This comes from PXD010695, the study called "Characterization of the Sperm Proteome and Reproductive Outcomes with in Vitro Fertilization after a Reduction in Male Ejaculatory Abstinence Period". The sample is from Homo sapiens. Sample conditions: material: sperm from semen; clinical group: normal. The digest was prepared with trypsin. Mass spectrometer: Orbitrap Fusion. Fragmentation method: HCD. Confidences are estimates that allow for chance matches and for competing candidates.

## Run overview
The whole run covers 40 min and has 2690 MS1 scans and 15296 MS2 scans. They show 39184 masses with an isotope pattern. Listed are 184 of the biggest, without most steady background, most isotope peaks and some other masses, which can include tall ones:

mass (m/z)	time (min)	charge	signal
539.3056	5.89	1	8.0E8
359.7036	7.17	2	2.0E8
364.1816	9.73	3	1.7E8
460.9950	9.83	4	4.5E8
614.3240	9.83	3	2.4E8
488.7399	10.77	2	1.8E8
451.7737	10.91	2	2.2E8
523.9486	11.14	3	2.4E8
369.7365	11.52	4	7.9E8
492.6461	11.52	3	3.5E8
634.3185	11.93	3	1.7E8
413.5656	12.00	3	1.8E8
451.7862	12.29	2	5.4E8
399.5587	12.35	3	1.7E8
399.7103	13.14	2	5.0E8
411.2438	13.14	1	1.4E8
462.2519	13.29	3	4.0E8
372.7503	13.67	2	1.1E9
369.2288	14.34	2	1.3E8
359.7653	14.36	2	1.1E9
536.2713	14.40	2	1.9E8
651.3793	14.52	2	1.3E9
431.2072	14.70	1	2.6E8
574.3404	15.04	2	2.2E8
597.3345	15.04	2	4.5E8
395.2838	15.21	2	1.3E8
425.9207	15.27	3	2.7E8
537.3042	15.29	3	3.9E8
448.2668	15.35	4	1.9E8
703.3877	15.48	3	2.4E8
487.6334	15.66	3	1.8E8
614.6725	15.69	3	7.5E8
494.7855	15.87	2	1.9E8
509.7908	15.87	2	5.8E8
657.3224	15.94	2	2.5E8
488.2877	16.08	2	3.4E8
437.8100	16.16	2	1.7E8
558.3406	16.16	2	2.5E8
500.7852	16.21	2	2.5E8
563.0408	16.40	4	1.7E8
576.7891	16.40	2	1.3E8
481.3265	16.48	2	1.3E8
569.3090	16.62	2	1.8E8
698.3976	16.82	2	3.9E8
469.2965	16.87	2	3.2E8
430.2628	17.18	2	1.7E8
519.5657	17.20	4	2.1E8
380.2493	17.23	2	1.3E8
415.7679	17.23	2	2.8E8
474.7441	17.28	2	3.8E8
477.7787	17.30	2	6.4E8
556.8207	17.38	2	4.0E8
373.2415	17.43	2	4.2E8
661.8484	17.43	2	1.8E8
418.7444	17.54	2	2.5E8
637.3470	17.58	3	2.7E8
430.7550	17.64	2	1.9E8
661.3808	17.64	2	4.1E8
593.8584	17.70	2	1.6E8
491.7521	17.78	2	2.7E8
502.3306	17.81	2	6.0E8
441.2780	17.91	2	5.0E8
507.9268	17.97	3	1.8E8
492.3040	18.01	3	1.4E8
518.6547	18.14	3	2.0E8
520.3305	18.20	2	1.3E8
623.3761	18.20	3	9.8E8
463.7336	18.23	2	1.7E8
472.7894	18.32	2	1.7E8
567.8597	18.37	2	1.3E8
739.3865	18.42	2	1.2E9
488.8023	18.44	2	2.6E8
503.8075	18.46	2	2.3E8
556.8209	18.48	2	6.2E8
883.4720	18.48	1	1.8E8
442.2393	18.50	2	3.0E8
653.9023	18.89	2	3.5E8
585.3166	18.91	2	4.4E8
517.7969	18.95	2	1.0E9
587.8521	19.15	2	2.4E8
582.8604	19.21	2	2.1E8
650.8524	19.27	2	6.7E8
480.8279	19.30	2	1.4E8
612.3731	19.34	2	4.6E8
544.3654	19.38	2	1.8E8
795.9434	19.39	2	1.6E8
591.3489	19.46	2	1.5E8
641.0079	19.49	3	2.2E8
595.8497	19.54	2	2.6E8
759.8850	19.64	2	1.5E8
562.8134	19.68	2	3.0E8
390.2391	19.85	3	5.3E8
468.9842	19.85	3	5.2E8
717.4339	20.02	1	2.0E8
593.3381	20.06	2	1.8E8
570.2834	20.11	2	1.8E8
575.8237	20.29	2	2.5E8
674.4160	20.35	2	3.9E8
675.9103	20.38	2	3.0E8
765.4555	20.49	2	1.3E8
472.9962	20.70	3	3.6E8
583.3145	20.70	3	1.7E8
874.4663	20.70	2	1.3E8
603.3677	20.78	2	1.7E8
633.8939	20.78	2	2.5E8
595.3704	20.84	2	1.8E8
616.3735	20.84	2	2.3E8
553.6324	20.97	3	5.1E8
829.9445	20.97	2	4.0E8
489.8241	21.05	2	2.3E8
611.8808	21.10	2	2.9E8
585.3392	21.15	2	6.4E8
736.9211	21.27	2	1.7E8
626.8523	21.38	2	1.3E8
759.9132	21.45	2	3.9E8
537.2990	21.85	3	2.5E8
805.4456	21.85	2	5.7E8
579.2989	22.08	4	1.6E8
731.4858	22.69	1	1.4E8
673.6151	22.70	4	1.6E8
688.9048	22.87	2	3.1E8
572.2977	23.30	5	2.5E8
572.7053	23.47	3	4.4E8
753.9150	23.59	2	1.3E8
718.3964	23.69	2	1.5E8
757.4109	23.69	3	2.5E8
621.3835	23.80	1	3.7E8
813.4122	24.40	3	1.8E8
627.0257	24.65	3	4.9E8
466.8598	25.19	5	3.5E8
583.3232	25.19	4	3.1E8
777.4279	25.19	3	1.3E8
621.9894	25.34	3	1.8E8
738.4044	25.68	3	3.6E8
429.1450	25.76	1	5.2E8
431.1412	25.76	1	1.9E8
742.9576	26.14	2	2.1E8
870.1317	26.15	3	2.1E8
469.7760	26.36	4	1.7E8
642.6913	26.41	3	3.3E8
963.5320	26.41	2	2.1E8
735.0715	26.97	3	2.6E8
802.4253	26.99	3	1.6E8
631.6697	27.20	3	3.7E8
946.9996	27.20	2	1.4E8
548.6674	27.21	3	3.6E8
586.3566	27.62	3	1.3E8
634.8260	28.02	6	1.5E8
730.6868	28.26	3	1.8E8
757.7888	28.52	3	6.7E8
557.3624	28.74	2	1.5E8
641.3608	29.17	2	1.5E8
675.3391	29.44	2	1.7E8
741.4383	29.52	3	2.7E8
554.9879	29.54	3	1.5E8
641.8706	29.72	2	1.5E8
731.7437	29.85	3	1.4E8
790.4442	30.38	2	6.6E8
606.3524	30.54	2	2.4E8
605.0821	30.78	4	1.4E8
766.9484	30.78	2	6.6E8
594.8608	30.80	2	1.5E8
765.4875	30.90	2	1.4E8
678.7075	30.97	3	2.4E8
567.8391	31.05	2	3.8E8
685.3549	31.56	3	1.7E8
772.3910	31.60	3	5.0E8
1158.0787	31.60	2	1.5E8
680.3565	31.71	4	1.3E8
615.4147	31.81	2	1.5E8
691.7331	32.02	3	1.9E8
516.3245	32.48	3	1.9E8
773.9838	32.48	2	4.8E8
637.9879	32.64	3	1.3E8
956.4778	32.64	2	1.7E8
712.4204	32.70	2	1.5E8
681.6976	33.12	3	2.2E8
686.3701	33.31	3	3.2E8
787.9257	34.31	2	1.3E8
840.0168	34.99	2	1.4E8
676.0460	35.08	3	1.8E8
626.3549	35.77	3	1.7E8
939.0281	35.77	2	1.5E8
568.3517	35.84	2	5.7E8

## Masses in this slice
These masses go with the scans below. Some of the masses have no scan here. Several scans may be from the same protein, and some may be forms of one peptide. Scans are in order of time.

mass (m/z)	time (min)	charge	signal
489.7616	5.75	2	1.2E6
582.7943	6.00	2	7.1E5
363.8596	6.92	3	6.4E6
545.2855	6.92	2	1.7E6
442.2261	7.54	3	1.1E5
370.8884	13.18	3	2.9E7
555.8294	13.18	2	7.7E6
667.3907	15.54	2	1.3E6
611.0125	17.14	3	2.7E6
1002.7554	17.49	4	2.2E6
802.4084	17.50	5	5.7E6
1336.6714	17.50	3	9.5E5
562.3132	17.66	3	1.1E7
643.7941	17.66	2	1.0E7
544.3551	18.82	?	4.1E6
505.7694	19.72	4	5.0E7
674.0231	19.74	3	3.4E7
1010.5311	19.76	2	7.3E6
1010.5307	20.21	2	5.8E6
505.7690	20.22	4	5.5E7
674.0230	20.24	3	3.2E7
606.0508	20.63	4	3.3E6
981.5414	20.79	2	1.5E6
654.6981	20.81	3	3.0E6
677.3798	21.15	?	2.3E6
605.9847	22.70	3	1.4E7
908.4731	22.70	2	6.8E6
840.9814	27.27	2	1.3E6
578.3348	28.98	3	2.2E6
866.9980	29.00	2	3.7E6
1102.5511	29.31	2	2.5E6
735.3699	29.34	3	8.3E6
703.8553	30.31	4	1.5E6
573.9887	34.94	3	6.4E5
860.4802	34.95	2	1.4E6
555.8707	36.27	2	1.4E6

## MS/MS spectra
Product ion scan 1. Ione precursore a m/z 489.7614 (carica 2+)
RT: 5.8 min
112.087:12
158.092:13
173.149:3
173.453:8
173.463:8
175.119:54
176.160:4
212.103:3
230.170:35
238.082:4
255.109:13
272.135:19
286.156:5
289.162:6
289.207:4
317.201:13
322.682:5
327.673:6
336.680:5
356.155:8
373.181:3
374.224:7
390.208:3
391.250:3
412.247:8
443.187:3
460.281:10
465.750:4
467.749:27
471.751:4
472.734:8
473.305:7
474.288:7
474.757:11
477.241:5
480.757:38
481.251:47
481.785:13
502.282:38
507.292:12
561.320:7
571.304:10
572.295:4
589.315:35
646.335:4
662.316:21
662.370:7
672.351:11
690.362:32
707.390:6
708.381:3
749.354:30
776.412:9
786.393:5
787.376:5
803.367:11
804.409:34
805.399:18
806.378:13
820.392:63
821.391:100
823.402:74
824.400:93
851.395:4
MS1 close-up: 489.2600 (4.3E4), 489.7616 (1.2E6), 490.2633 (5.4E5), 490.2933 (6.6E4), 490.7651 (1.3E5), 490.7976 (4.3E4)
Top candidate: [+229.1629]-SGQSTNR (firm, 99%)
From: Semenogelin-1 (SEMG1, P04279)
Fragment matches: R-NH3 immonium = 112.087; y1-NH3 = 158.092; y1 = 175.119; cleaved tag = 230.170; y2-NH3 = 272.135; y2 = 289.162; a1 = 289.207; b1 = 317.201; y3-NH3 = 373.181; b2 = 374.224; y3 = 390.208; a3 = 474.288; y4 = 477.241; precursor-H2O++ = 480.757; precursor-NH3++ = 481.251; b3 = 502.282; a4 = 561.320; b4-H2O = 571.304; b4 = 589.315; y6 = 662.316; a5 = 662.370; b5-H2O = 672.351; b5 = 690.362; a6 = 776.412; b6-H2O = 786.393; b6-NH3 = 787.376; b6 = 804.409

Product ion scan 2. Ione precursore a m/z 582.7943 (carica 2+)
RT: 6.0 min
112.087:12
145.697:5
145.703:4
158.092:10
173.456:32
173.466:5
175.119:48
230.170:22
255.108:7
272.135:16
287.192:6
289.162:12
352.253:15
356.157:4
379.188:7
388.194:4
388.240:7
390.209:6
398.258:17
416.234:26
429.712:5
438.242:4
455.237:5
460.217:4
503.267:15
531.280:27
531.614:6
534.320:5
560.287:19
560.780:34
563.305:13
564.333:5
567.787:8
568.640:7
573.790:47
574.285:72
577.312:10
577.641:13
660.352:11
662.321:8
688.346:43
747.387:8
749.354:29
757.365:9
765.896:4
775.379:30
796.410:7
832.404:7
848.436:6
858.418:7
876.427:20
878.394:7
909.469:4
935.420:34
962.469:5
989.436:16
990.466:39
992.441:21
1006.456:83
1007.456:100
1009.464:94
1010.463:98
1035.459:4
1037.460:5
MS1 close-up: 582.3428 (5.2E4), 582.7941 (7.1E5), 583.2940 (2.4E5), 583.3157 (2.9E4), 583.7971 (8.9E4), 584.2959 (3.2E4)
Compared with scan 1, this peptide measures about 186.07 Da heavier. The peaks in common include scan 1's y1, y2, y3 and y6. Moved by the same mass: that scan's b1 to 503.267 (b3 here), b2 to 560.287 (b4 here), b3 to 688.346 (b5 here), b4 to 775.379 (b6 here), b5 to 876.427 (b7 here).
Top candidate: [+229.1629]-GESGQSTNR (firm, 99%)
From: Semenogelin-1 (SEMG1, P04279)
Fragment matches: R-NH3 immonium = 112.087; y1-NH3 = 158.092; y1 = 175.119; cleaved tag = 230.170; y2-NH3 = 272.135; b1 = 287.192; y2 = 289.162; a2 = 388.240; y3 = 390.209; b2 = 416.234; y4-NH3 = 460.217; b3 = 503.267; b4 = 560.287; precursor-H2O++ = 573.790; precursor-NH3++ = 574.285; a5 = 660.352; y6 = 662.321; b5 = 688.346; a6 = 747.387; y7 = 749.354; b6-H2O = 757.365; b6 = 775.379; a7 = 848.436; b7-H2O = 858.418; b7 = 876.427; y8 = 878.394; a8 = 962.469; b8 = 990.466

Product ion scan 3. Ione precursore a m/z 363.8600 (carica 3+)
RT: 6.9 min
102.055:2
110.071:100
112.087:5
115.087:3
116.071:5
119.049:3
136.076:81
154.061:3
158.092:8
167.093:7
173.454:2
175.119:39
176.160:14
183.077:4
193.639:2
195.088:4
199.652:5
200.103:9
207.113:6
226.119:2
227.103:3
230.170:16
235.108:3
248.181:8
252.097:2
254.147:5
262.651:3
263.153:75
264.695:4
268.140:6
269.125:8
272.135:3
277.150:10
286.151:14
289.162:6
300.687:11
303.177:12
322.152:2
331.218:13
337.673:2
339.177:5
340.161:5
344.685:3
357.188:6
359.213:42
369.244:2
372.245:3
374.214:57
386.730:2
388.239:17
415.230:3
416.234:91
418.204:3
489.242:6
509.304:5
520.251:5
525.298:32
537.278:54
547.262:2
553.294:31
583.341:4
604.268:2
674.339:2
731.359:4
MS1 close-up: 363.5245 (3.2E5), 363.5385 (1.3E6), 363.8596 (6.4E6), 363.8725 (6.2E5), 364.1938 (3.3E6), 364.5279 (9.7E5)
Top candidate: [+229.1629]-EGHYAQR (firm, 99%)
From: Histone H2A-Bbd type 2/3 (H2AB2, P0C5Z0) (or a close relative)
Fragment matches: E immonium = 102.055; H immonium = 110.071; R-NH3 immonium = 112.087; Y immonium = 136.076; y1-NH3 = 158.092; internal GH-CO = 167.093; y1 = 175.119; internal GH = 195.088; internal AQ = 200.103; internal YA-CO = 207.113; cleaved tag = 230.170; internal YA = 235.108; b3++ = 277.150; y2-NH3 = 286.151; y2 = 303.177; a1 = 331.218; y5++ = 337.673; y3-NH3 = 357.188; b1 = 359.213; y3 = 374.214; a2 = 388.239; b2 = 416.234; y4-NH3 = 520.251; a3 = 525.298; y4 = 537.278; b3 = 553.294; y5 = 674.339; y6 = 731.359

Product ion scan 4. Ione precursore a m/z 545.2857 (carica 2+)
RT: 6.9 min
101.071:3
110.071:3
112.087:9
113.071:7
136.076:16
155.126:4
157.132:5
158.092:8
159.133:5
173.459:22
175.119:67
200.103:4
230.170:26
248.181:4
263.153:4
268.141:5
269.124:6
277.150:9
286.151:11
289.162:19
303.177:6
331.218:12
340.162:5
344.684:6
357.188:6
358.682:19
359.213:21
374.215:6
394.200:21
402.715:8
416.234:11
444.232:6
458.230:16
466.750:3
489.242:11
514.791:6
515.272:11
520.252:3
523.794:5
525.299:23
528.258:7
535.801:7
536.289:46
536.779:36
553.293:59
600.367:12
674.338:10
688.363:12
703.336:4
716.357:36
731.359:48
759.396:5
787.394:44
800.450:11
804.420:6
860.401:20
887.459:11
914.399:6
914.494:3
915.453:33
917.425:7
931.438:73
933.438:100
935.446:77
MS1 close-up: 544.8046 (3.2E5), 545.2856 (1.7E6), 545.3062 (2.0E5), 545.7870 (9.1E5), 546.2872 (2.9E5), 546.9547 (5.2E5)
The same neutral mass as scan 3, at another charge and at about the same time. Shared peaks include that scan's b1, b2, b3, y1, y2, y3, y5 and y6.
Top candidate: [+229.1629]-EGHYAQR (firm, 99%)
From: Histone H2A-Bbd type 2/3 (H2AB2, P0C5Z0) (or a close relative)
Fragment matches: Q immonium = 101.071; H immonium = 110.071; R-NH3 immonium = 112.087; Y immonium = 136.076; y1-NH3 = 158.092; y1 = 175.119; internal AQ = 200.103; cleaved tag = 230.170; y2-NH3 = 286.151; y2 = 303.177; a1 = 331.218; y3-NH3 = 357.188; b4++ = 358.682; b1 = 359.213; y3 = 374.215; b5++ = 394.200; b2 = 416.234; b6++ = 458.230; y4-NH3 = 520.252; a3 = 525.299; b3 = 553.293; y5 = 674.338; a4 = 688.363; b4 = 716.357; y6 = 731.359; a5 = 759.396; b5 = 787.394; a6 = 887.459; b6 = 915.453

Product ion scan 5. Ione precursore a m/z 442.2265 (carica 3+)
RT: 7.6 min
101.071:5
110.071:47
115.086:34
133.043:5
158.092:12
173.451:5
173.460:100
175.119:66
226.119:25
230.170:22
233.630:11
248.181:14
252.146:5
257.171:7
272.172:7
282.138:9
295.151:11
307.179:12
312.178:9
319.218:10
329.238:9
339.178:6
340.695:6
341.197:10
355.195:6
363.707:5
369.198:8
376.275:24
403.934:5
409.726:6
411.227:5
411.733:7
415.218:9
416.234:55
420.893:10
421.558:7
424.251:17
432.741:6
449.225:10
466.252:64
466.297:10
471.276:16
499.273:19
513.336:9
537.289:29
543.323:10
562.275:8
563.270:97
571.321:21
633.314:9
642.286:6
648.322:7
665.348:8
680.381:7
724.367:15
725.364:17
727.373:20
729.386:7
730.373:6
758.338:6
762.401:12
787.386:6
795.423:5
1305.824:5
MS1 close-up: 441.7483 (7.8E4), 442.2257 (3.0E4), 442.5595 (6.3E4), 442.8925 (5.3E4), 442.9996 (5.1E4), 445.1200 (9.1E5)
Top candidate: [+229.1629]-EGM[+15.9949]PQAPGHR (firm, 99%)
From: Isoform 2 of Intraflagellar transport protein 46 homolog (IFT46, Q9NQC8-2)
Fragment matches: Q immonium = 101.071; H immonium = 110.071; y1-NH3 = 158.092; y1 = 175.119; internal PQ = 226.119; cleaved tag = 230.170; y4++ = 233.630; y2-NH3 = 295.151; y2 = 312.178; y3 = 369.198; b2 = 416.234; precursor-CH4SO+++ = 420.893; y4-NH3 = 449.225; y4 = 466.252; b3-CH4SO = 499.273; y5 = 537.289; b3 = 563.270; y6-NH3 = 648.322; y6 = 665.348; y7 = 762.401; b6-CH4SO = 795.423

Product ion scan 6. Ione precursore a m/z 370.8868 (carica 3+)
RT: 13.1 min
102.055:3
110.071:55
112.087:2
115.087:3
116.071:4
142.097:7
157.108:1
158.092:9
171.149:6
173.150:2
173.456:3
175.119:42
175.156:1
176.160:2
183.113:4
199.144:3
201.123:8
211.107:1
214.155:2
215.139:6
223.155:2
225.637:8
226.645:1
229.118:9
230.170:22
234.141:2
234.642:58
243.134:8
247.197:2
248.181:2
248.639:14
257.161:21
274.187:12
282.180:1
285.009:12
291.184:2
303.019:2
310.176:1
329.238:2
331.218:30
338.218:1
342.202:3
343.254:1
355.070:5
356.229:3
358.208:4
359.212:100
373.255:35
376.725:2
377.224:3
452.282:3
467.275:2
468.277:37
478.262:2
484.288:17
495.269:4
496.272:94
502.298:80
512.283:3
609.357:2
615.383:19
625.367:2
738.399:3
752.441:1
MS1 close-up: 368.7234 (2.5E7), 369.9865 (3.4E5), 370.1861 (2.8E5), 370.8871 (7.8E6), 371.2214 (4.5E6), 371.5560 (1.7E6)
Top candidate: [+229.1629]-EHIEVVR (firm, 99%)
From: Schlafen-like protein 1 (SLFNL1, Q499Z3)
Fragment matches: E immonium = 102.055; H immonium = 110.071; R-NH3 immonium = 112.087; y1-H2O = 157.108; y1-NH3 = 158.092; internal VV-CO = 171.149; y1 = 175.119; internal VV = 199.144; internal EV-CO = 201.123; internal EV-H2O = 211.107; internal IE-CO = 215.139; internal EV = 229.118; cleaved tag = 230.170; internal IE = 243.134; b2++ = 248.639; y2-NH3 = 257.161; y2 = 274.187; a1 = 331.218; internal IEV = 342.202; y3-NH3 = 356.229; b1 = 359.212; y3 = 373.255; y6++ = 376.725; a2 = 468.277; b2-H2O = 478.262; y4-H2O = 484.288; b2 = 496.272; y4 = 502.298; b3 = 609.357; y5 = 615.383; b4 = 738.399; y6 = 752.441

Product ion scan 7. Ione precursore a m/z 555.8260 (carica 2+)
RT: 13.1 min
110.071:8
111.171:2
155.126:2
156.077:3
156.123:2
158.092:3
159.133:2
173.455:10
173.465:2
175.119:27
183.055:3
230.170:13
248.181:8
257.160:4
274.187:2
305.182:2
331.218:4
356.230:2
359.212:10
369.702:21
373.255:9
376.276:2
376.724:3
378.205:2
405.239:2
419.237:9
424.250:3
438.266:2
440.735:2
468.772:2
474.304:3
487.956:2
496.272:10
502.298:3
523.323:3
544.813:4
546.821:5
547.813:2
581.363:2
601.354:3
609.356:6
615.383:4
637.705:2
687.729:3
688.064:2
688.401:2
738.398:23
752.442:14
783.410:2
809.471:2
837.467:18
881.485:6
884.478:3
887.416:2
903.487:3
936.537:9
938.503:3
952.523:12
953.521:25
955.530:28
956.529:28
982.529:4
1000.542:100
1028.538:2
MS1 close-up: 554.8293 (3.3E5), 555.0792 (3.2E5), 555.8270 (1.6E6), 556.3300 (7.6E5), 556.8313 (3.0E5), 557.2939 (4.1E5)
The same neutral mass as scan 6, in a different charge state and at about the same time. The peaks in common include that scan's b4, y1, y2, y3, y4, y5, y6 and y6++.
Top candidate: [+229.1629]-EHIEVVR (firm, 99%)
From: Schlafen-like protein 1 (SLFNL1, Q499Z3)
Fragment matches: H immonium = 110.071; y1-NH3 = 158.092; y1 = 175.119; cleaved tag = 230.170; y2-NH3 = 257.160; y2 = 274.187; a1 = 331.218; y3-NH3 = 356.230; b1 = 359.212; b4++ = 369.702; y3 = 373.255; y6++ = 376.724; b5++ = 419.237; b6++ = 468.772; b2 = 496.272; y4 = 502.298; precursor-H2O++ = 546.821; a3 = 581.363; b3 = 609.356; y5 = 615.383; b4 = 738.398; y6 = 752.442; a5 = 809.471; b5 = 837.467; b6 = 936.537

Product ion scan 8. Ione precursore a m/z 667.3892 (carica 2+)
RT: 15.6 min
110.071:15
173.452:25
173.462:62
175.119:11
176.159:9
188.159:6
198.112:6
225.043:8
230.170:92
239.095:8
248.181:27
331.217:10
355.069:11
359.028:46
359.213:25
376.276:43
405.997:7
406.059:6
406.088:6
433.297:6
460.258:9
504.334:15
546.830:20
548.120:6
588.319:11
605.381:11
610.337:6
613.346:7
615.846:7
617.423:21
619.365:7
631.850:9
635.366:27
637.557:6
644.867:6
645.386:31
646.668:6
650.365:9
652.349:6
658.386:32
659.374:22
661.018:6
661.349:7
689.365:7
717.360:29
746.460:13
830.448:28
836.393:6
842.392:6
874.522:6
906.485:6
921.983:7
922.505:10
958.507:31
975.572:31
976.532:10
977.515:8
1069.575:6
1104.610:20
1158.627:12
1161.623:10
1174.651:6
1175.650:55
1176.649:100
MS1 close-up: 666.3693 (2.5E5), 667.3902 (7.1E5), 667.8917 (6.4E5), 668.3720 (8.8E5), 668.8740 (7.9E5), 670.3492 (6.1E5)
Top candidate: [+229.1629]-ETQELQK[+229.1629] (firm, 99%)
From: Dynein regulatory complex subunit 7 (DRC7, Q8IY82)
Fragment matches: cleaved tag = 230.170; a1 = 331.217; b1 = 359.213; y1 = 376.276; b2 = 460.258; y2 = 504.334; b3 = 588.319; y3 = 617.423; precursor-H2O++ = 658.386; a4 = 689.365; b4 = 717.360; y4 = 746.460; b5 = 830.448; y5 = 874.522; b6 = 958.507; y6 = 975.572

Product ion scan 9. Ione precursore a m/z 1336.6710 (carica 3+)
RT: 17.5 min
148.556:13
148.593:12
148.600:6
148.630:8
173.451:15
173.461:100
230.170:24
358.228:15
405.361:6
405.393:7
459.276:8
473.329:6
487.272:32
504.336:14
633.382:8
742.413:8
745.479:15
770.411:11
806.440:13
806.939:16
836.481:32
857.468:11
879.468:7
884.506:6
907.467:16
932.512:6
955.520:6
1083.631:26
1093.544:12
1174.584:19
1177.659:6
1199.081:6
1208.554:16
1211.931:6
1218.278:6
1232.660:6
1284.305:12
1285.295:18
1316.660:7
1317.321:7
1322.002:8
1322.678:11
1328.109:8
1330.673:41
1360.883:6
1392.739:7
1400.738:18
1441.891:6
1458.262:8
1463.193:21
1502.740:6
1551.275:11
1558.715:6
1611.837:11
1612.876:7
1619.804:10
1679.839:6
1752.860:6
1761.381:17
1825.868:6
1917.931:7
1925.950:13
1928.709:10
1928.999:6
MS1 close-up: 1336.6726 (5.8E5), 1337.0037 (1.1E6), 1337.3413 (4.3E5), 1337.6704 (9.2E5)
Top candidate: [+229.1629]-QEPWHGEN[+0.9840]AK[+229.1629]GESGQSTNREQDLLSHEQK[+229.1629] (good, 85%) / [+229.1629]-QEPWHGENAK[+229.1629]GESGQSTN[+0.9840]REQDLLSHEQK[+229.1629] (speculative, 5%)
Positional isomers that this scan does not fully resolve.
From: Semenogelin-1 (SEMG1, P04279)
Fragment matches for the first candidate: cleaved tag = 230.170; b1 = 358.228; a2 = 459.276; b2 = 487.272; y2 = 504.336; y3 = 633.382; a4 = 742.413; b4 = 770.411; y11++ = 806.440; y11++ 13C = 806.939; y5 = 857.468; a5 = 879.468; b5 = 907.467; y7 = 1083.631; b7 = 1093.544; y27+++ = 1174.584; b18++ = 1199.081; b8 = 1208.554; precursor-H2O+++ = 1330.673; y21++ = 1400.738; y22++ = 1458.262; b22++ = 1463.193; y24++ = 1551.275; y11 = 1611.837; b25++ = 1619.804; b26-NH3++ = 1679.839; b27++ = 1752.860; y27++ = 1761.381; y28++ = 1825.868

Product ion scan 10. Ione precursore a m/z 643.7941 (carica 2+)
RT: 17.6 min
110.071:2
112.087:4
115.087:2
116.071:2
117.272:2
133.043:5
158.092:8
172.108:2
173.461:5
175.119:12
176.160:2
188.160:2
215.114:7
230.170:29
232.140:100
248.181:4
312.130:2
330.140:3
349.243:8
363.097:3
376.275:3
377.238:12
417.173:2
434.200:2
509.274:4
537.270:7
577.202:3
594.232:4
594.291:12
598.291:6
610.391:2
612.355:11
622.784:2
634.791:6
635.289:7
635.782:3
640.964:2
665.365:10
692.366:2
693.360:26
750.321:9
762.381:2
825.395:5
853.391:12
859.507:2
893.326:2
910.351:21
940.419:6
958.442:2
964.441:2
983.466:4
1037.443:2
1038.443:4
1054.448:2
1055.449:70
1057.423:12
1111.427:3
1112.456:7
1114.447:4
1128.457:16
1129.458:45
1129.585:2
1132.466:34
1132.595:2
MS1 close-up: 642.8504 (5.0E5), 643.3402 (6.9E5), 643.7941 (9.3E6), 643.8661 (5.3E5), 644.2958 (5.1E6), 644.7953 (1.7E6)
Top candidate: [+229.1629]-FC[+57.0215]GVC[+57.0215]SDGR (firm, 99%)
From: CCN family member 3 (CCN3, P48745)
Fragment matches: R-NH3 immonium = 112.087; C(cam) immonium = 133.043; y1-NH3 = 158.092; y1 = 175.119; y2-NH3 = 215.114; cleaved tag = 230.170; y2 = 232.140; y3-NH3 = 330.140; a1 = 349.243; internal C[+57.0215]SD = 363.097; b1 = 377.238; y4-NH3 = 417.173; y4 = 434.200; a2 = 509.274; b2 = 537.270; y5-NH3 = 577.202; y5 = 594.232; b3 = 594.291; precursor-H2O++ = 634.791; precursor-H2O++ 13C = 635.289; a4 = 665.365; b4 = 693.360; y7 = 750.321; a5 = 825.395; b5 = 853.391; y8-NH3 = 893.326; y8 = 910.351; b6 = 940.419; b7-H2O = 1037.443; b7 = 1055.449

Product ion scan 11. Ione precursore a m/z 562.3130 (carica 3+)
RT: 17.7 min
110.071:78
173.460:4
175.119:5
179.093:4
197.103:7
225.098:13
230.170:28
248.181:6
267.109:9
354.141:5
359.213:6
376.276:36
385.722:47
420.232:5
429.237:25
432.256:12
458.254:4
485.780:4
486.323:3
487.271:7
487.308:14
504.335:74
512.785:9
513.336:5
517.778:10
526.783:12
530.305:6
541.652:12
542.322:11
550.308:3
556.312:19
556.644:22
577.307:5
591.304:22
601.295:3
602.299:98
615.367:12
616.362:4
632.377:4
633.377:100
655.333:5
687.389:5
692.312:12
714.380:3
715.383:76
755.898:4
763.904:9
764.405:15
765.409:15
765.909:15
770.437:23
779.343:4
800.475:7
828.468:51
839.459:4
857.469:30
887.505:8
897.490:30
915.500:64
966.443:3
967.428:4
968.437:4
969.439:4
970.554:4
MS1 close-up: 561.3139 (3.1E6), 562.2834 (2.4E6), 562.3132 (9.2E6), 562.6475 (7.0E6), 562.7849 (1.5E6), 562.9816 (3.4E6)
Compared with scan 9, this peptide measures about 2323.07 Da lighter. Recurring here: that scan's y2, y3 and y5.
Top candidate: [+229.1629]-EQDLLSHEQK[+229.1629] (firm, 99%)
From: Semenogelin-1 (SEMG1, P04279)
Fragment matches: H immonium = 110.071; internal SH-CO = 197.103; internal SH = 225.098; cleaved tag = 230.170; internal HE = 267.109; internal SHE = 354.141; b1 = 359.213; y1 = 376.276; y4++ = 385.722; y5-H2O++ = 420.232; y5++ = 429.237; y6++ = 485.780; y2-H2O = 486.323; b2 = 487.271; y2-NH3 = 487.308; y2 = 504.335; b7-H2O++ = 517.778; b7++ = 526.783; y7++ = 542.322; precursor-H2O+++ = 556.312; precursor-NH3+++ = 556.644; b8++ = 591.304; b3 = 602.299; y3-H2O = 615.367; y3 = 633.377; b9++ = 655.333; a4 = 687.389; b4 = 715.383; y4 = 770.437; a5 = 800.475; b5 = 828.468; y5-H2O = 839.459; y5 = 857.469; a6 = 887.505; b6-H2O = 897.490; b6 = 915.500; y6 = 970.554

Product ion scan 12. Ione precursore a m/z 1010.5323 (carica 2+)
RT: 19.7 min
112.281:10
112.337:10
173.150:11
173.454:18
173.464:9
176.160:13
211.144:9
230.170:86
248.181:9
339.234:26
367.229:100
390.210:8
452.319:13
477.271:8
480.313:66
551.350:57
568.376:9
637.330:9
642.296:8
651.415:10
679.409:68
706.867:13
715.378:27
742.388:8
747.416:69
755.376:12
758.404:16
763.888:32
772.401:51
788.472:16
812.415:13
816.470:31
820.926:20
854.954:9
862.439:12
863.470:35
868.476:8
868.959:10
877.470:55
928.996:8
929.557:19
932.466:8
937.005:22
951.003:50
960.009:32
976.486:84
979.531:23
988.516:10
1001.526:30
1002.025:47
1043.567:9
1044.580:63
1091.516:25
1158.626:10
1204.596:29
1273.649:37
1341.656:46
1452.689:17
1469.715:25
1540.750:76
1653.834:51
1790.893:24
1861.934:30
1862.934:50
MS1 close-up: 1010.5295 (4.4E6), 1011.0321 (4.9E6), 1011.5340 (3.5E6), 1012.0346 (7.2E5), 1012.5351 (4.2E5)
Top candidate: [+229.1629]-HLAQHLN[+0.9840]NDRNPLFT (firm, 99%)
From: Semenogelin-1 (SEMG1, P04279)
Fragment matches: internal PL = 211.144; cleaved tag = 230.170; a1 = 339.234; b1 = 367.229; a2 = 452.319; y4 = 477.271; b2 = 480.313; b3 = 551.350; b9++ = 637.330; a4 = 651.415; b4 = 679.409; b10-NH3++ = 706.867; b10++ = 715.378; y6 = 747.416; b11-NH3++ = 763.888; b11++ = 772.401; a5 = 788.472; b12-NH3++ = 812.415; b5 = 816.470; b12++ = 820.926; y7 = 862.439; b13-NH3++ = 868.959; b13++ = 877.470; b6 = 929.557; b14++ = 951.003; y8 = 976.486; precursor-H2O++ = 1001.526; precursor-NH3++ = 1002.025; b7 = 1044.580; y9 = 1091.516; b8 = 1158.626; y10 = 1204.596; b9 = 1273.649; y11 = 1341.656; y12-NH3 = 1452.689; y12 = 1469.715; y13 = 1540.750; y14 = 1653.834

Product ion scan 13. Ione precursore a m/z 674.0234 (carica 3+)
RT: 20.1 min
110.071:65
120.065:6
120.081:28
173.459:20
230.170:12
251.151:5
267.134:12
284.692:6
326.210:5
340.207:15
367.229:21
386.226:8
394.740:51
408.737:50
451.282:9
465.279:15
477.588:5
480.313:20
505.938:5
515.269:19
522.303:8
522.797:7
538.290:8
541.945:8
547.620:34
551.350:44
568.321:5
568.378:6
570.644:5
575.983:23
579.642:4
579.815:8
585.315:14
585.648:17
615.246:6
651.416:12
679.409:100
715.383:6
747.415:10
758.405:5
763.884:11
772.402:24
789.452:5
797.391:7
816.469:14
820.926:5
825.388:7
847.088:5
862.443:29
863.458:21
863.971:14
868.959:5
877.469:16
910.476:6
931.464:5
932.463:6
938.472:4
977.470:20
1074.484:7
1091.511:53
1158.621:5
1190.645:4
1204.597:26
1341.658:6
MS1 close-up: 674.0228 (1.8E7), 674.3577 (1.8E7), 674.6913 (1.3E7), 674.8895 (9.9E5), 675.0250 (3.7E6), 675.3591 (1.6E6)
Same neutral mass as scan 12, in a different charge state and at about the same time. A modification may sit on another residue here, which would move the fragments between the two sites. The peaks in common include that scan's b11++, b12++, b13++, y6, y7, y9, y10 and y11.
Top candidate: [+229.1629]-HLAQHLNN[+0.9840]DRNPLFT (firm, 99%)
From: Semenogelin-1 (SEMG1, P04279)
Fragment matches: H immonium = 110.071; y1 = 120.065; F immonium = 120.081; cleaved tag = 230.170; internal HL = 251.151; y2 = 267.134; b4++ = 340.207; b1 = 367.229; b5++ = 408.737; b6++ = 465.279; b2 = 480.313; b7++ = 522.303; b3 = 551.350; b8++ = 579.815; a4 = 651.416; b4 = 679.409; b10++ = 715.383; y6 = 747.415; b11-NH3++ = 763.884; b11++ = 772.402; b5 = 816.469; b12++ = 820.926; y7 = 862.443; b13-NH3++ = 868.959; b13++ = 877.469; y8 = 977.470; y9-NH3 = 1074.484; y9 = 1091.511; b8 = 1158.621; y10 = 1204.597; y11 = 1341.658

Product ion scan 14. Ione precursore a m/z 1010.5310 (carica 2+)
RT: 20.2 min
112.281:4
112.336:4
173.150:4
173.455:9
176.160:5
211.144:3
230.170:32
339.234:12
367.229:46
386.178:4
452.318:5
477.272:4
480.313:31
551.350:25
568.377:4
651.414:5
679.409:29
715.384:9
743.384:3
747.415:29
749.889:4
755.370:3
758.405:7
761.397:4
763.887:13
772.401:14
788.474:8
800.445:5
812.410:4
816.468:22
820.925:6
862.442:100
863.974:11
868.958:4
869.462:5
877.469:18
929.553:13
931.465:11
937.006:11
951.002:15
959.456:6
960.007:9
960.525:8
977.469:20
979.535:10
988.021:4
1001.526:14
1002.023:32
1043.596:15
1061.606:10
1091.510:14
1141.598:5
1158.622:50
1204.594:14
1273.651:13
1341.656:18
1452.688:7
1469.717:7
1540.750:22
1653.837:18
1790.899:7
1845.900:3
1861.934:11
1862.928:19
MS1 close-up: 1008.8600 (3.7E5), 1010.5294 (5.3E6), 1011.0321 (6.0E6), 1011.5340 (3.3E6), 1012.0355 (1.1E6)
The same neutral mass as scan 13, in a different charge state and at about the same time. Recurring here: that scan's b12++, b13++, y6, y7, y8, y9, y10 and y11.
Top candidate: [+229.1629]-HLAQHLNN[+0.9840]DRNPLFT (firm, 99%)
From: Semenogelin-1 (SEMG1, P04279)
Fragment matches: internal PL = 211.144; cleaved tag = 230.170; a1 = 339.234; b1 = 367.229; internal DRN = 386.178; a2 = 452.318; y4 = 477.272; b2 = 480.313; b3 = 551.350; a4 = 651.414; b4 = 679.409; b10++ = 715.384; y6 = 747.415; b11-NH3++ = 763.887; b11++ = 772.401; a5 = 788.474; b12-NH3++ = 812.410; b5 = 816.468; b12++ = 820.925; y7 = 862.442; b13-NH3++ = 868.958; b13-NH3++ 13C = 869.462; b13++ = 877.469; b6 = 929.553; b14++ = 951.002; y8-H2O = 959.456; y8 = 977.469; precursor-H2O++ = 1001.526; precursor-NH3++ = 1002.023; b7 = 1043.596; y9 = 1091.510; b8-NH3 = 1141.598; b8 = 1158.622; y10 = 1204.594; b9 = 1273.651; y11 = 1341.656; y12-NH3 = 1452.688; y12 = 1469.717; y13 = 1540.750; y14 = 1653.837

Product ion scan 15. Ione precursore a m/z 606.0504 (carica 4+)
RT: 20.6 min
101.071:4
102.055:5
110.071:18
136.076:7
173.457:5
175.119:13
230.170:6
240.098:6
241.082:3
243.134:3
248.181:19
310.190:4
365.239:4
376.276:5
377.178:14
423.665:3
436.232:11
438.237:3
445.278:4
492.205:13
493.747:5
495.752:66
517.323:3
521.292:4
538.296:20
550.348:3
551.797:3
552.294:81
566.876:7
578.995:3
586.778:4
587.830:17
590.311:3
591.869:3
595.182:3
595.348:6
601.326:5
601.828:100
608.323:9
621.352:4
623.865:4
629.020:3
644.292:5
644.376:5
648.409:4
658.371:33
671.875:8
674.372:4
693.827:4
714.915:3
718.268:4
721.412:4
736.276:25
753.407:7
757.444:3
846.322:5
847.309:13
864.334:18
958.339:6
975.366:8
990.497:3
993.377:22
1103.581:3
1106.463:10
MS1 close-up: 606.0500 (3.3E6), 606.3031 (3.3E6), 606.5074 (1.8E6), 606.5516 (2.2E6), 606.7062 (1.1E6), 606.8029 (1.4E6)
Top candidate: [+229.1629]-HGSHGGLDIVIIEQEDDSDR (firm, 99%)
From: Semenogelin-1 (SEMG1, P04279)
Fragment matches: Q immonium = 101.071; E immonium = 102.055; H immonium = 110.071; y1 = 175.119; cleaved tag = 230.170; internal IE = 243.134; y3 = 377.178; y7-H2O++ = 423.665; b7++ = 438.237; y4 = 492.205; b8++ = 495.752; b9++ = 552.294; b10++ = 601.828; b11++ = 658.371; b12++ = 714.915; y6-H2O = 718.268; y6 = 736.276; y7-H2O = 846.322; y7-NH3 = 847.309; y7 = 864.334; y8-H2O = 975.366; b8 = 990.497; y8 = 993.377; b9 = 1103.581; y9 = 1106.463

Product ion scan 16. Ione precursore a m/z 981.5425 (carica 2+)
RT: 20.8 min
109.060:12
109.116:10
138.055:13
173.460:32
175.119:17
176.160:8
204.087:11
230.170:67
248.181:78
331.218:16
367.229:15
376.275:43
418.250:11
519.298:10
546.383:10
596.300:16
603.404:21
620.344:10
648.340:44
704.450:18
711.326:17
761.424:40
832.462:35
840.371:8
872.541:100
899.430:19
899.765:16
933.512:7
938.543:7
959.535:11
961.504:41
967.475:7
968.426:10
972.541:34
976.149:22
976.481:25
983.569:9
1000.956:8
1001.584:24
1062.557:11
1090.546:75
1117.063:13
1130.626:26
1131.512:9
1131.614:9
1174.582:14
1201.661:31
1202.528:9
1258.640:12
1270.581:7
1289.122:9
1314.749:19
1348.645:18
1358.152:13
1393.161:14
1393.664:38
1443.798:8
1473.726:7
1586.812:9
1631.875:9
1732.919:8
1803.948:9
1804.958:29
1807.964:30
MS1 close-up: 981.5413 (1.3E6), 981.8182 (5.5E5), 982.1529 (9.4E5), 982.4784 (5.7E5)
Top candidate: [+229.1629]-TSTELAEEPATGGIK[+229.1629] (firm, 99%)
From: Golgi-associated RAB2 interactor protein 4 (GARIN4, Q8IYT1)
Fragment matches: cleaved tag = 230.170; b1 = 331.218; y1 = 376.275; b2 = 418.250; b3 = 519.298; y3 = 546.383; y4 = 603.404; a4 = 620.344; b4 = 648.340; y5 = 704.450; b5 = 761.424; b6 = 832.462; y7 = 872.541; a7 = 933.512; b7 = 961.504; precursor-H2O++ = 972.541; y8-H2O = 983.569; y8 = 1001.584; a8 = 1062.557; b8 = 1090.546; y9 = 1130.626; y10 = 1201.661; b10 = 1258.640; y11 = 1314.749; y12 = 1443.798; b13 = 1473.726; b14 = 1586.812; y14 = 1631.875

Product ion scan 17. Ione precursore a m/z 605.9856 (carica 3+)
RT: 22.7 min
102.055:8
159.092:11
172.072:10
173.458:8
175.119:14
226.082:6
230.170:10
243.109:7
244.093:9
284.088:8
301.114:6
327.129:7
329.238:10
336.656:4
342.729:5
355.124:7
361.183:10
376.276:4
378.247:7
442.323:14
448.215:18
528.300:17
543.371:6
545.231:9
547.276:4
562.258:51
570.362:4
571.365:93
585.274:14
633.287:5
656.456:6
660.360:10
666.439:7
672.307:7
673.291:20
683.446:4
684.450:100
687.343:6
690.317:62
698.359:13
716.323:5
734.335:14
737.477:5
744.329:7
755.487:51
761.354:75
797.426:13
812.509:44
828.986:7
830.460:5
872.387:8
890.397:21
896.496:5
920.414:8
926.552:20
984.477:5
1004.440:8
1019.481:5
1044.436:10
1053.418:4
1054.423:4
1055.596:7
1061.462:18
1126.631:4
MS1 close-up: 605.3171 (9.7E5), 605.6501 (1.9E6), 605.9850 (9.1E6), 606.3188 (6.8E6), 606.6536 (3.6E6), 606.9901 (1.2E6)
Top candidate: [+229.1629]-VLELAGNEAQNSGER (firm, 99%)
From: Histone H2A-Bbd type 2/3 (H2AB2, P0C5Z0)
Fragment matches: E immonium = 102.055; internal GN = 172.072; y1 = 175.119; internal NE-H2O = 226.082; cleaved tag = 230.170; internal QN = 243.109; internal NE = 244.093; internal GNE = 301.114; b1 = 329.238; y6-H2O++ = 336.656; y3 = 361.183; b2 = 442.323; y4 = 448.215; a3 = 543.371; y5-NH3 = 545.231; y5 = 562.258; b3 = 571.365; a4 = 656.456; b4-H2O = 666.439; y6-H2O = 672.307; y6-NH3 = 673.291; b4 = 684.450; y6 = 690.317; b5-H2O = 737.477; y7-NH3 = 744.329; b5 = 755.487; y7 = 761.354; b6 = 812.509; y8-H2O = 872.387; y8 = 890.397; b7 = 926.552; y9 = 1004.440; y10-NH3 = 1044.436; b8 = 1055.596; y10 = 1061.462; b9 = 1126.631

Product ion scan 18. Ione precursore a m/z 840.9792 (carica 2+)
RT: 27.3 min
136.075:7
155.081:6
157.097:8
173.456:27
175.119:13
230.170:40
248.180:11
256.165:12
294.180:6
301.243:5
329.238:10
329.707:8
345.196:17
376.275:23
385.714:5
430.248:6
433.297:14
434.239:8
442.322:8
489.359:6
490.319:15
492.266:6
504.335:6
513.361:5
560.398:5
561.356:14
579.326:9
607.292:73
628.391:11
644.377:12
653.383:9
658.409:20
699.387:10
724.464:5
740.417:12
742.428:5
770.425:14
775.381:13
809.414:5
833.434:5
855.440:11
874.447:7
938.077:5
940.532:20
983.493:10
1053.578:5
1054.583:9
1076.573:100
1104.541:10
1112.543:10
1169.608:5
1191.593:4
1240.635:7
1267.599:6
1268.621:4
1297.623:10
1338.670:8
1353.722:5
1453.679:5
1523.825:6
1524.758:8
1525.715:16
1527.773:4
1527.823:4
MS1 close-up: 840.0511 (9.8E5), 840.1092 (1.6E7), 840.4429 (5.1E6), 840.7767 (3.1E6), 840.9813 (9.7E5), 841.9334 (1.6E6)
Top candidate: [+229.1629]-VLAN[+0.9840]NSLSFEK[+229.1629] (fair, 65%) / none of these (speculative, 35%)
From: Signal recognition particle subunit SRP72 (SRP72, O76094), if the peptide is right
Fragment matches: cleaved tag = 230.170; a1 = 301.243; b1 = 329.238; y1 = 376.275; b2 = 442.322; b3 = 513.361; b4 = 628.391; b5 = 742.428; y7 = 1053.578

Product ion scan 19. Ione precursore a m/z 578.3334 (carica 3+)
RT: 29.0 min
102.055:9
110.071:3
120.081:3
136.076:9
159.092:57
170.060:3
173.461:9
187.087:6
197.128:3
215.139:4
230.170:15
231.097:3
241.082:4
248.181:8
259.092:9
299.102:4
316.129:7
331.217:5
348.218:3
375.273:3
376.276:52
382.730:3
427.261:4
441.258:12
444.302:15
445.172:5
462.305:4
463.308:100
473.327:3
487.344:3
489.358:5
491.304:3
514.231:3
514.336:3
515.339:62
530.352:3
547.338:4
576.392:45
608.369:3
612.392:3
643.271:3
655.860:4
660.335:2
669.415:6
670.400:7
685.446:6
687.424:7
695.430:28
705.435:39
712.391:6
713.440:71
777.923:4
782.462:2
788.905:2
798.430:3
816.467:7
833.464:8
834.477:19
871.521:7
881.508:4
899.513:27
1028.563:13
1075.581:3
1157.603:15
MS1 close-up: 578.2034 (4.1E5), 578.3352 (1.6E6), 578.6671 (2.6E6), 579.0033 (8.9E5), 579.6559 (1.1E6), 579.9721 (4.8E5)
Top candidate: [+229.1629]-TLAPTWEELSK[+229.1629] (firm, 99%)
From: Thioredoxin domain-containing protein 5 (TXNDC5, Q8NBS9)
Fragment matches: E immonium = 102.055; W immonium = 159.092; cleaved tag = 230.170; internal EE-CO = 231.097; internal EE-H2O = 241.082; internal EE = 259.092; internal WE = 316.129; b1 = 331.217; y1 = 376.276; b2 = 444.302; internal WEE = 445.172; y2 = 463.308; a3 = 487.344; internal PTWE = 514.231; b3 = 515.339; y3 = 576.392; b4 = 612.392; internal PTWEE = 643.271; a5 = 685.446; y4-H2O = 687.424; b5-H2O = 695.430; y4 = 705.435; b5 = 713.440; y5-H2O = 816.467; y5 = 834.477; a6 = 871.521; b6-H2O = 881.508; b6 = 899.513; b7 = 1028.563; b8 = 1157.603

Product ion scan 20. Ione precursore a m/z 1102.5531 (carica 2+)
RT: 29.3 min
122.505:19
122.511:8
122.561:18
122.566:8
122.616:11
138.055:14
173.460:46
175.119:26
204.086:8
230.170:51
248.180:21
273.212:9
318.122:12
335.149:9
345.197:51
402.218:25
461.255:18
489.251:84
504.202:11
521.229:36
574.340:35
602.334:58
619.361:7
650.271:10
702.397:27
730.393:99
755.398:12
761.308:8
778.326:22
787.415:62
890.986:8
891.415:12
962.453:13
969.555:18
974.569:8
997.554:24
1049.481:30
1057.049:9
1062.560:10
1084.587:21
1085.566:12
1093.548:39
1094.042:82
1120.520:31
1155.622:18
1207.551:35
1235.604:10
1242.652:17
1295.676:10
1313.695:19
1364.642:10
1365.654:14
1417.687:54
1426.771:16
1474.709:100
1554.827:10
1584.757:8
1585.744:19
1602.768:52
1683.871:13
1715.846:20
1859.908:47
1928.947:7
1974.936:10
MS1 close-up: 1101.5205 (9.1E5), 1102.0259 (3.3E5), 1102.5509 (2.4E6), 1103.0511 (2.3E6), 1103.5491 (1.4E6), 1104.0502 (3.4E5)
Top candidate: [+229.1629]-DGSIQGPLSASAIQEWC[+57.0215]R (firm, 99%)
From: Schlafen-like protein 1 (SLFNL1, Q499Z3)
Fragment matches: y1 = 175.119; cleaved tag = 230.170; y2-NH3 = 318.122; y2 = 335.149; b1 = 345.197; b2 = 402.218; a3 = 461.255; b3 = 489.251; y3-NH3 = 504.202; y3 = 521.229; a4 = 574.340; b4 = 602.334; y4 = 650.271; a5 = 702.397; b5 = 730.393; y5-NH3 = 761.308; y5 = 778.326; b6 = 787.415; y6 = 891.415; y7 = 962.453; a8 = 969.555; b8 = 997.554; y8 = 1049.481; b9 = 1084.587; precursor-H2O++ = 1093.548; precursor-NH3++ = 1094.042; y9 = 1120.520; b10 = 1155.622; y10 = 1207.551; b11 = 1242.652; b12-H2O = 1295.676; b12 = 1313.695; y12 = 1417.687; b13 = 1426.771; y13 = 1474.709; b14 = 1554.827; y14-H2O = 1584.757; y14-NH3 = 1585.744; y14 = 1602.768; b15 = 1683.871; y15 = 1715.846; y17 = 1859.908

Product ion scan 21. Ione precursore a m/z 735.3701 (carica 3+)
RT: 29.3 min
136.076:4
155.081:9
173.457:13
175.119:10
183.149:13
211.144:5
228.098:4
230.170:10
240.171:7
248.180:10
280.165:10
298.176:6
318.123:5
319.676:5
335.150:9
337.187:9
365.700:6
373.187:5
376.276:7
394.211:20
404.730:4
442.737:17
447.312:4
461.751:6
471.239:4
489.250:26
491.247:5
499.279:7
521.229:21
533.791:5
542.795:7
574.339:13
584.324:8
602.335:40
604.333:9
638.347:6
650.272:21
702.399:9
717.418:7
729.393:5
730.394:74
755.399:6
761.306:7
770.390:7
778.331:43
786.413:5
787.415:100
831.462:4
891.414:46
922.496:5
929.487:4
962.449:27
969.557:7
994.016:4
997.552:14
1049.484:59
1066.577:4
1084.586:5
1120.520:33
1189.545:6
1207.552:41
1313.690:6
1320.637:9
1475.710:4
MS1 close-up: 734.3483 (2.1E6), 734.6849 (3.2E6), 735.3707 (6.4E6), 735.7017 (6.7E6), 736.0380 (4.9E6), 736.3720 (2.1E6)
The same neutral mass as scan 20, in a different charge state and at about the same time. The peaks in common include that scan's y3, y4, y5, y6, y7, y8, y9 and y10.
Top candidate: [+229.1629]-DGSIQGPLSASAIQEWC[+57.0215]R (firm, 99%)
From: Schlafen-like protein 1 (SLFNL1, Q499Z3)
Fragment matches: internal GP = 155.081; y1 = 175.119; internal PL-CO = 183.149; internal PL = 211.144; cleaved tag = 230.170; internal PLS-H2O = 280.165; internal PLS = 298.176; y2-NH3 = 318.123; y2 = 335.150; b3-H2O = 471.239; b3 = 489.250; y3 = 521.229; a4 = 574.339; b4-H2O = 584.324; b4 = 602.335; y4 = 650.272; a5 = 702.399; b5 = 730.394; y5-NH3 = 761.306; b6-NH3 = 770.390; y5 = 778.331; b6 = 787.415; y6 = 891.414; y7 = 962.449; a8 = 969.557; b8 = 997.552; y8 = 1049.484; b9-H2O = 1066.577; b9 = 1084.586; y9 = 1120.520; y10-H2O = 1189.545; y10 = 1207.552; b12 = 1313.690; y11 = 1320.637

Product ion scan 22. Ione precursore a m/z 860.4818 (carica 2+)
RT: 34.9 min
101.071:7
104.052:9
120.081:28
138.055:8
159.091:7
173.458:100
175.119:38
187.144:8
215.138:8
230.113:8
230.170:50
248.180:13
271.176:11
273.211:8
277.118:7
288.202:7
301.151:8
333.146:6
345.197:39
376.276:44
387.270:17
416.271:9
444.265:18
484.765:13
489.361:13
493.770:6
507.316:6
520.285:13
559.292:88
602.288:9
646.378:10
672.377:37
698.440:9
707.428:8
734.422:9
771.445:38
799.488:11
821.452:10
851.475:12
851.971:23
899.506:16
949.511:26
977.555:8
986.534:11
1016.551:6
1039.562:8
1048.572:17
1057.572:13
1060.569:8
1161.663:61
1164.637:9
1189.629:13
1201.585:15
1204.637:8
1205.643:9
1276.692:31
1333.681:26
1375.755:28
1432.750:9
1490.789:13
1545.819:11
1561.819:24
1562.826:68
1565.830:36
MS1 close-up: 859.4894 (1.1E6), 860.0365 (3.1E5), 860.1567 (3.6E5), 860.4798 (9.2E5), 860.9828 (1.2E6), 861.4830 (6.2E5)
Top candidate: [+229.1629]-DVDLVQSAFEVLR (good, 90%)
From: Folliculin (FLCN, Q8NFG4)
Fragment matches: Q immonium = 101.071; F immonium = 120.081; y1 = 175.119; cleaved tag = 230.170; y2-NH3 = 271.176; internal FE = 277.118; y2 = 288.202; b1 = 345.197; y3 = 387.270; a2 = 416.271; b2 = 444.265; b3 = 559.292; b4 = 672.377; y6 = 734.422; b5 = 771.445; y7 = 821.452; precursor-H2O++ = 851.475; precursor-NH3++ = 851.971; b6 = 899.506; y8 = 949.511; b7 = 986.534; b8-H2O = 1039.562; y9 = 1048.572; b8 = 1057.572; y10 = 1161.663; b9 = 1204.637; b9 13C = 1205.643; y11 = 1276.692; b10 = 1333.681; y12 = 1375.755; b11 = 1432.750

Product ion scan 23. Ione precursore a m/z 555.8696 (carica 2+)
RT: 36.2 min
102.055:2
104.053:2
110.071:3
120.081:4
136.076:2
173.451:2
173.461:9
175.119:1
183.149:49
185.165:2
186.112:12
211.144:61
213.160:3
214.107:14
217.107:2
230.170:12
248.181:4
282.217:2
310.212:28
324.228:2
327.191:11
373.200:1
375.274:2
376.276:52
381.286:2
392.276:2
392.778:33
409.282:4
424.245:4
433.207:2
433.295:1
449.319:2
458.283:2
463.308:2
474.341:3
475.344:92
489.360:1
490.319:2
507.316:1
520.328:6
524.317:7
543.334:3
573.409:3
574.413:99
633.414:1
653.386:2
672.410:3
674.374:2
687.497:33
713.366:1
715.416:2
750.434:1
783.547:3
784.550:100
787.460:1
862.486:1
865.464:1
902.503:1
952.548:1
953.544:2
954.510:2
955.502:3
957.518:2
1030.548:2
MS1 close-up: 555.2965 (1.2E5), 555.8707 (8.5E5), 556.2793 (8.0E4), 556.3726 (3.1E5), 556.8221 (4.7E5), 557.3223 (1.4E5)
Top candidate: none found

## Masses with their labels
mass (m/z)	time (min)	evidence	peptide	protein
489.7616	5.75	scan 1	[+229.1629]-SGQSTNR	SEMG1
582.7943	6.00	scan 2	[+229.1629]-GESGQSTNR	SEMG1
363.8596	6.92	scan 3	[+229.1629]-EGHYAQR	H2AB2 (or a close relative)
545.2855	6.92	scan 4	[+229.1629]-EGHYAQR	H2AB2 (or a close relative)
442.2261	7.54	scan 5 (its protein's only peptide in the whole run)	[+229.1629]-EGM[+15.9949]PQAPGHR	IFT46 (rests on one peptide)
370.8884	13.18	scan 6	[+229.1629]-EHIEVVR	SLFNL1
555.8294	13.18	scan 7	[+229.1629]-EHIEVVR	SLFNL1
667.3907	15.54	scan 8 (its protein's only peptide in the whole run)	[+229.1629]-ETQELQK[+229.1629]	DRC7 (rests on one peptide)
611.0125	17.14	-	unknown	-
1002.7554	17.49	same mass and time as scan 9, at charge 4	[+229.1629]-QEPWHGEN[+0.9840]AK[+229.1629]GESGQSTNREQDLLSHEQK[+229.1629] (site uncertain)	SEMG1
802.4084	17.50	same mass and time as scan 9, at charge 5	[+229.1629]-QEPWHGEN[+0.9840]AK[+229.1629]GESGQSTNREQDLLSHEQK[+229.1629] (site uncertain)	SEMG1
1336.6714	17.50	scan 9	[+229.1629]-QEPWHGEN[+0.9840]AK[+229.1629]GESGQSTNREQDLLSHEQK[+229.1629] (site uncertain)	SEMG1
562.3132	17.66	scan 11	[+229.1629]-EQDLLSHEQK[+229.1629]	SEMG1
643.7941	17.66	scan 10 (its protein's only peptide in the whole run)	[+229.1629]-FC[+57.0215]GVC[+57.0215]SDGR	CCN3 (rests on one peptide)
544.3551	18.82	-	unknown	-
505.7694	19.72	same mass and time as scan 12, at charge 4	[+229.1629]-HLAQHLN[+0.9840]NDRNPLFT	SEMG1
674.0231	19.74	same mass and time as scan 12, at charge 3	[+229.1629]-HLAQHLN[+0.9840]NDRNPLFT	SEMG1
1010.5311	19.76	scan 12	[+229.1629]-HLAQHLN[+0.9840]NDRNPLFT	SEMG1
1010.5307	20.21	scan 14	[+229.1629]-HLAQHLNN[+0.9840]DRNPLFT	SEMG1
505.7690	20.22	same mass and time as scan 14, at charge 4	[+229.1629]-HLAQHLNN[+0.9840]DRNPLFT	SEMG1
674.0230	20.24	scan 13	[+229.1629]-HLAQHLNN[+0.9840]DRNPLFT	SEMG1
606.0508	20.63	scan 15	[+229.1629]-HGSHGGLDIVIIEQEDDSDR	SEMG1
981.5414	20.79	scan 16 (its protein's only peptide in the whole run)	[+229.1629]-TSTELAEEPATGGIK[+229.1629]	GARIN4 (rests on one peptide)
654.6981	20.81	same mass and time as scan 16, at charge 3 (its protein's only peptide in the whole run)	[+229.1629]-TSTELAEEPATGGIK[+229.1629]	GARIN4 (rests on one peptide)
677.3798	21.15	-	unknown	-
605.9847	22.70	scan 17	[+229.1629]-VLELAGNEAQNSGER	H2AB2
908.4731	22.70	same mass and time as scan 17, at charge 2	[+229.1629]-VLELAGNEAQNSGER	H2AB2
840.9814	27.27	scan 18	[+229.1629]-VLAN[+0.9840]NSLSFEK[+229.1629] (uncertain)	SRP72, if the peptide is right
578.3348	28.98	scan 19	[+229.1629]-TLAPTWEELSK[+229.1629]	TXNDC5
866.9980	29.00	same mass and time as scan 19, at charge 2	[+229.1629]-TLAPTWEELSK[+229.1629]	TXNDC5
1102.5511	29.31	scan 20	[+229.1629]-DGSIQGPLSASAIQEWC[+57.0215]R	SLFNL1
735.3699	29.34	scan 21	[+229.1629]-DGSIQGPLSASAIQEWC[+57.0215]R	SLFNL1
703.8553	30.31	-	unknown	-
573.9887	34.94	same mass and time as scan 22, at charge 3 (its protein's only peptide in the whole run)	[+229.1629]-DVDLVQSAFEVLR	FLCN (rests on one peptide)
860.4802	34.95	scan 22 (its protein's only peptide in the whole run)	[+229.1629]-DVDLVQSAFEVLR	FLCN (rests on one peptide)
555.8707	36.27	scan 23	unknown	-

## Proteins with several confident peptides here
- Scans 1, 2, 9, 11, 12, 13, 14 and 15: 6 peptides of Semenogelin-1 (SEMG1, P04279). These scans cover residues 395-423 and 428-462 of its 462 residues.
- Scans 3, 4 and 17: 2 peptides of Histone H2A-Bbd type 2/3 (H2AB2, P0C5Z0). These scans cover residues 41-47 and 67-81 of its 115 residues. 1 of the peptides could also come from a close relative.
- Scans 6, 7, 20 and 21: 2 peptides of Schlafen-like protein 1 (SLFNL1, Q499Z3). These scans cover residues 81-87 and 349-366 of its 407 residues.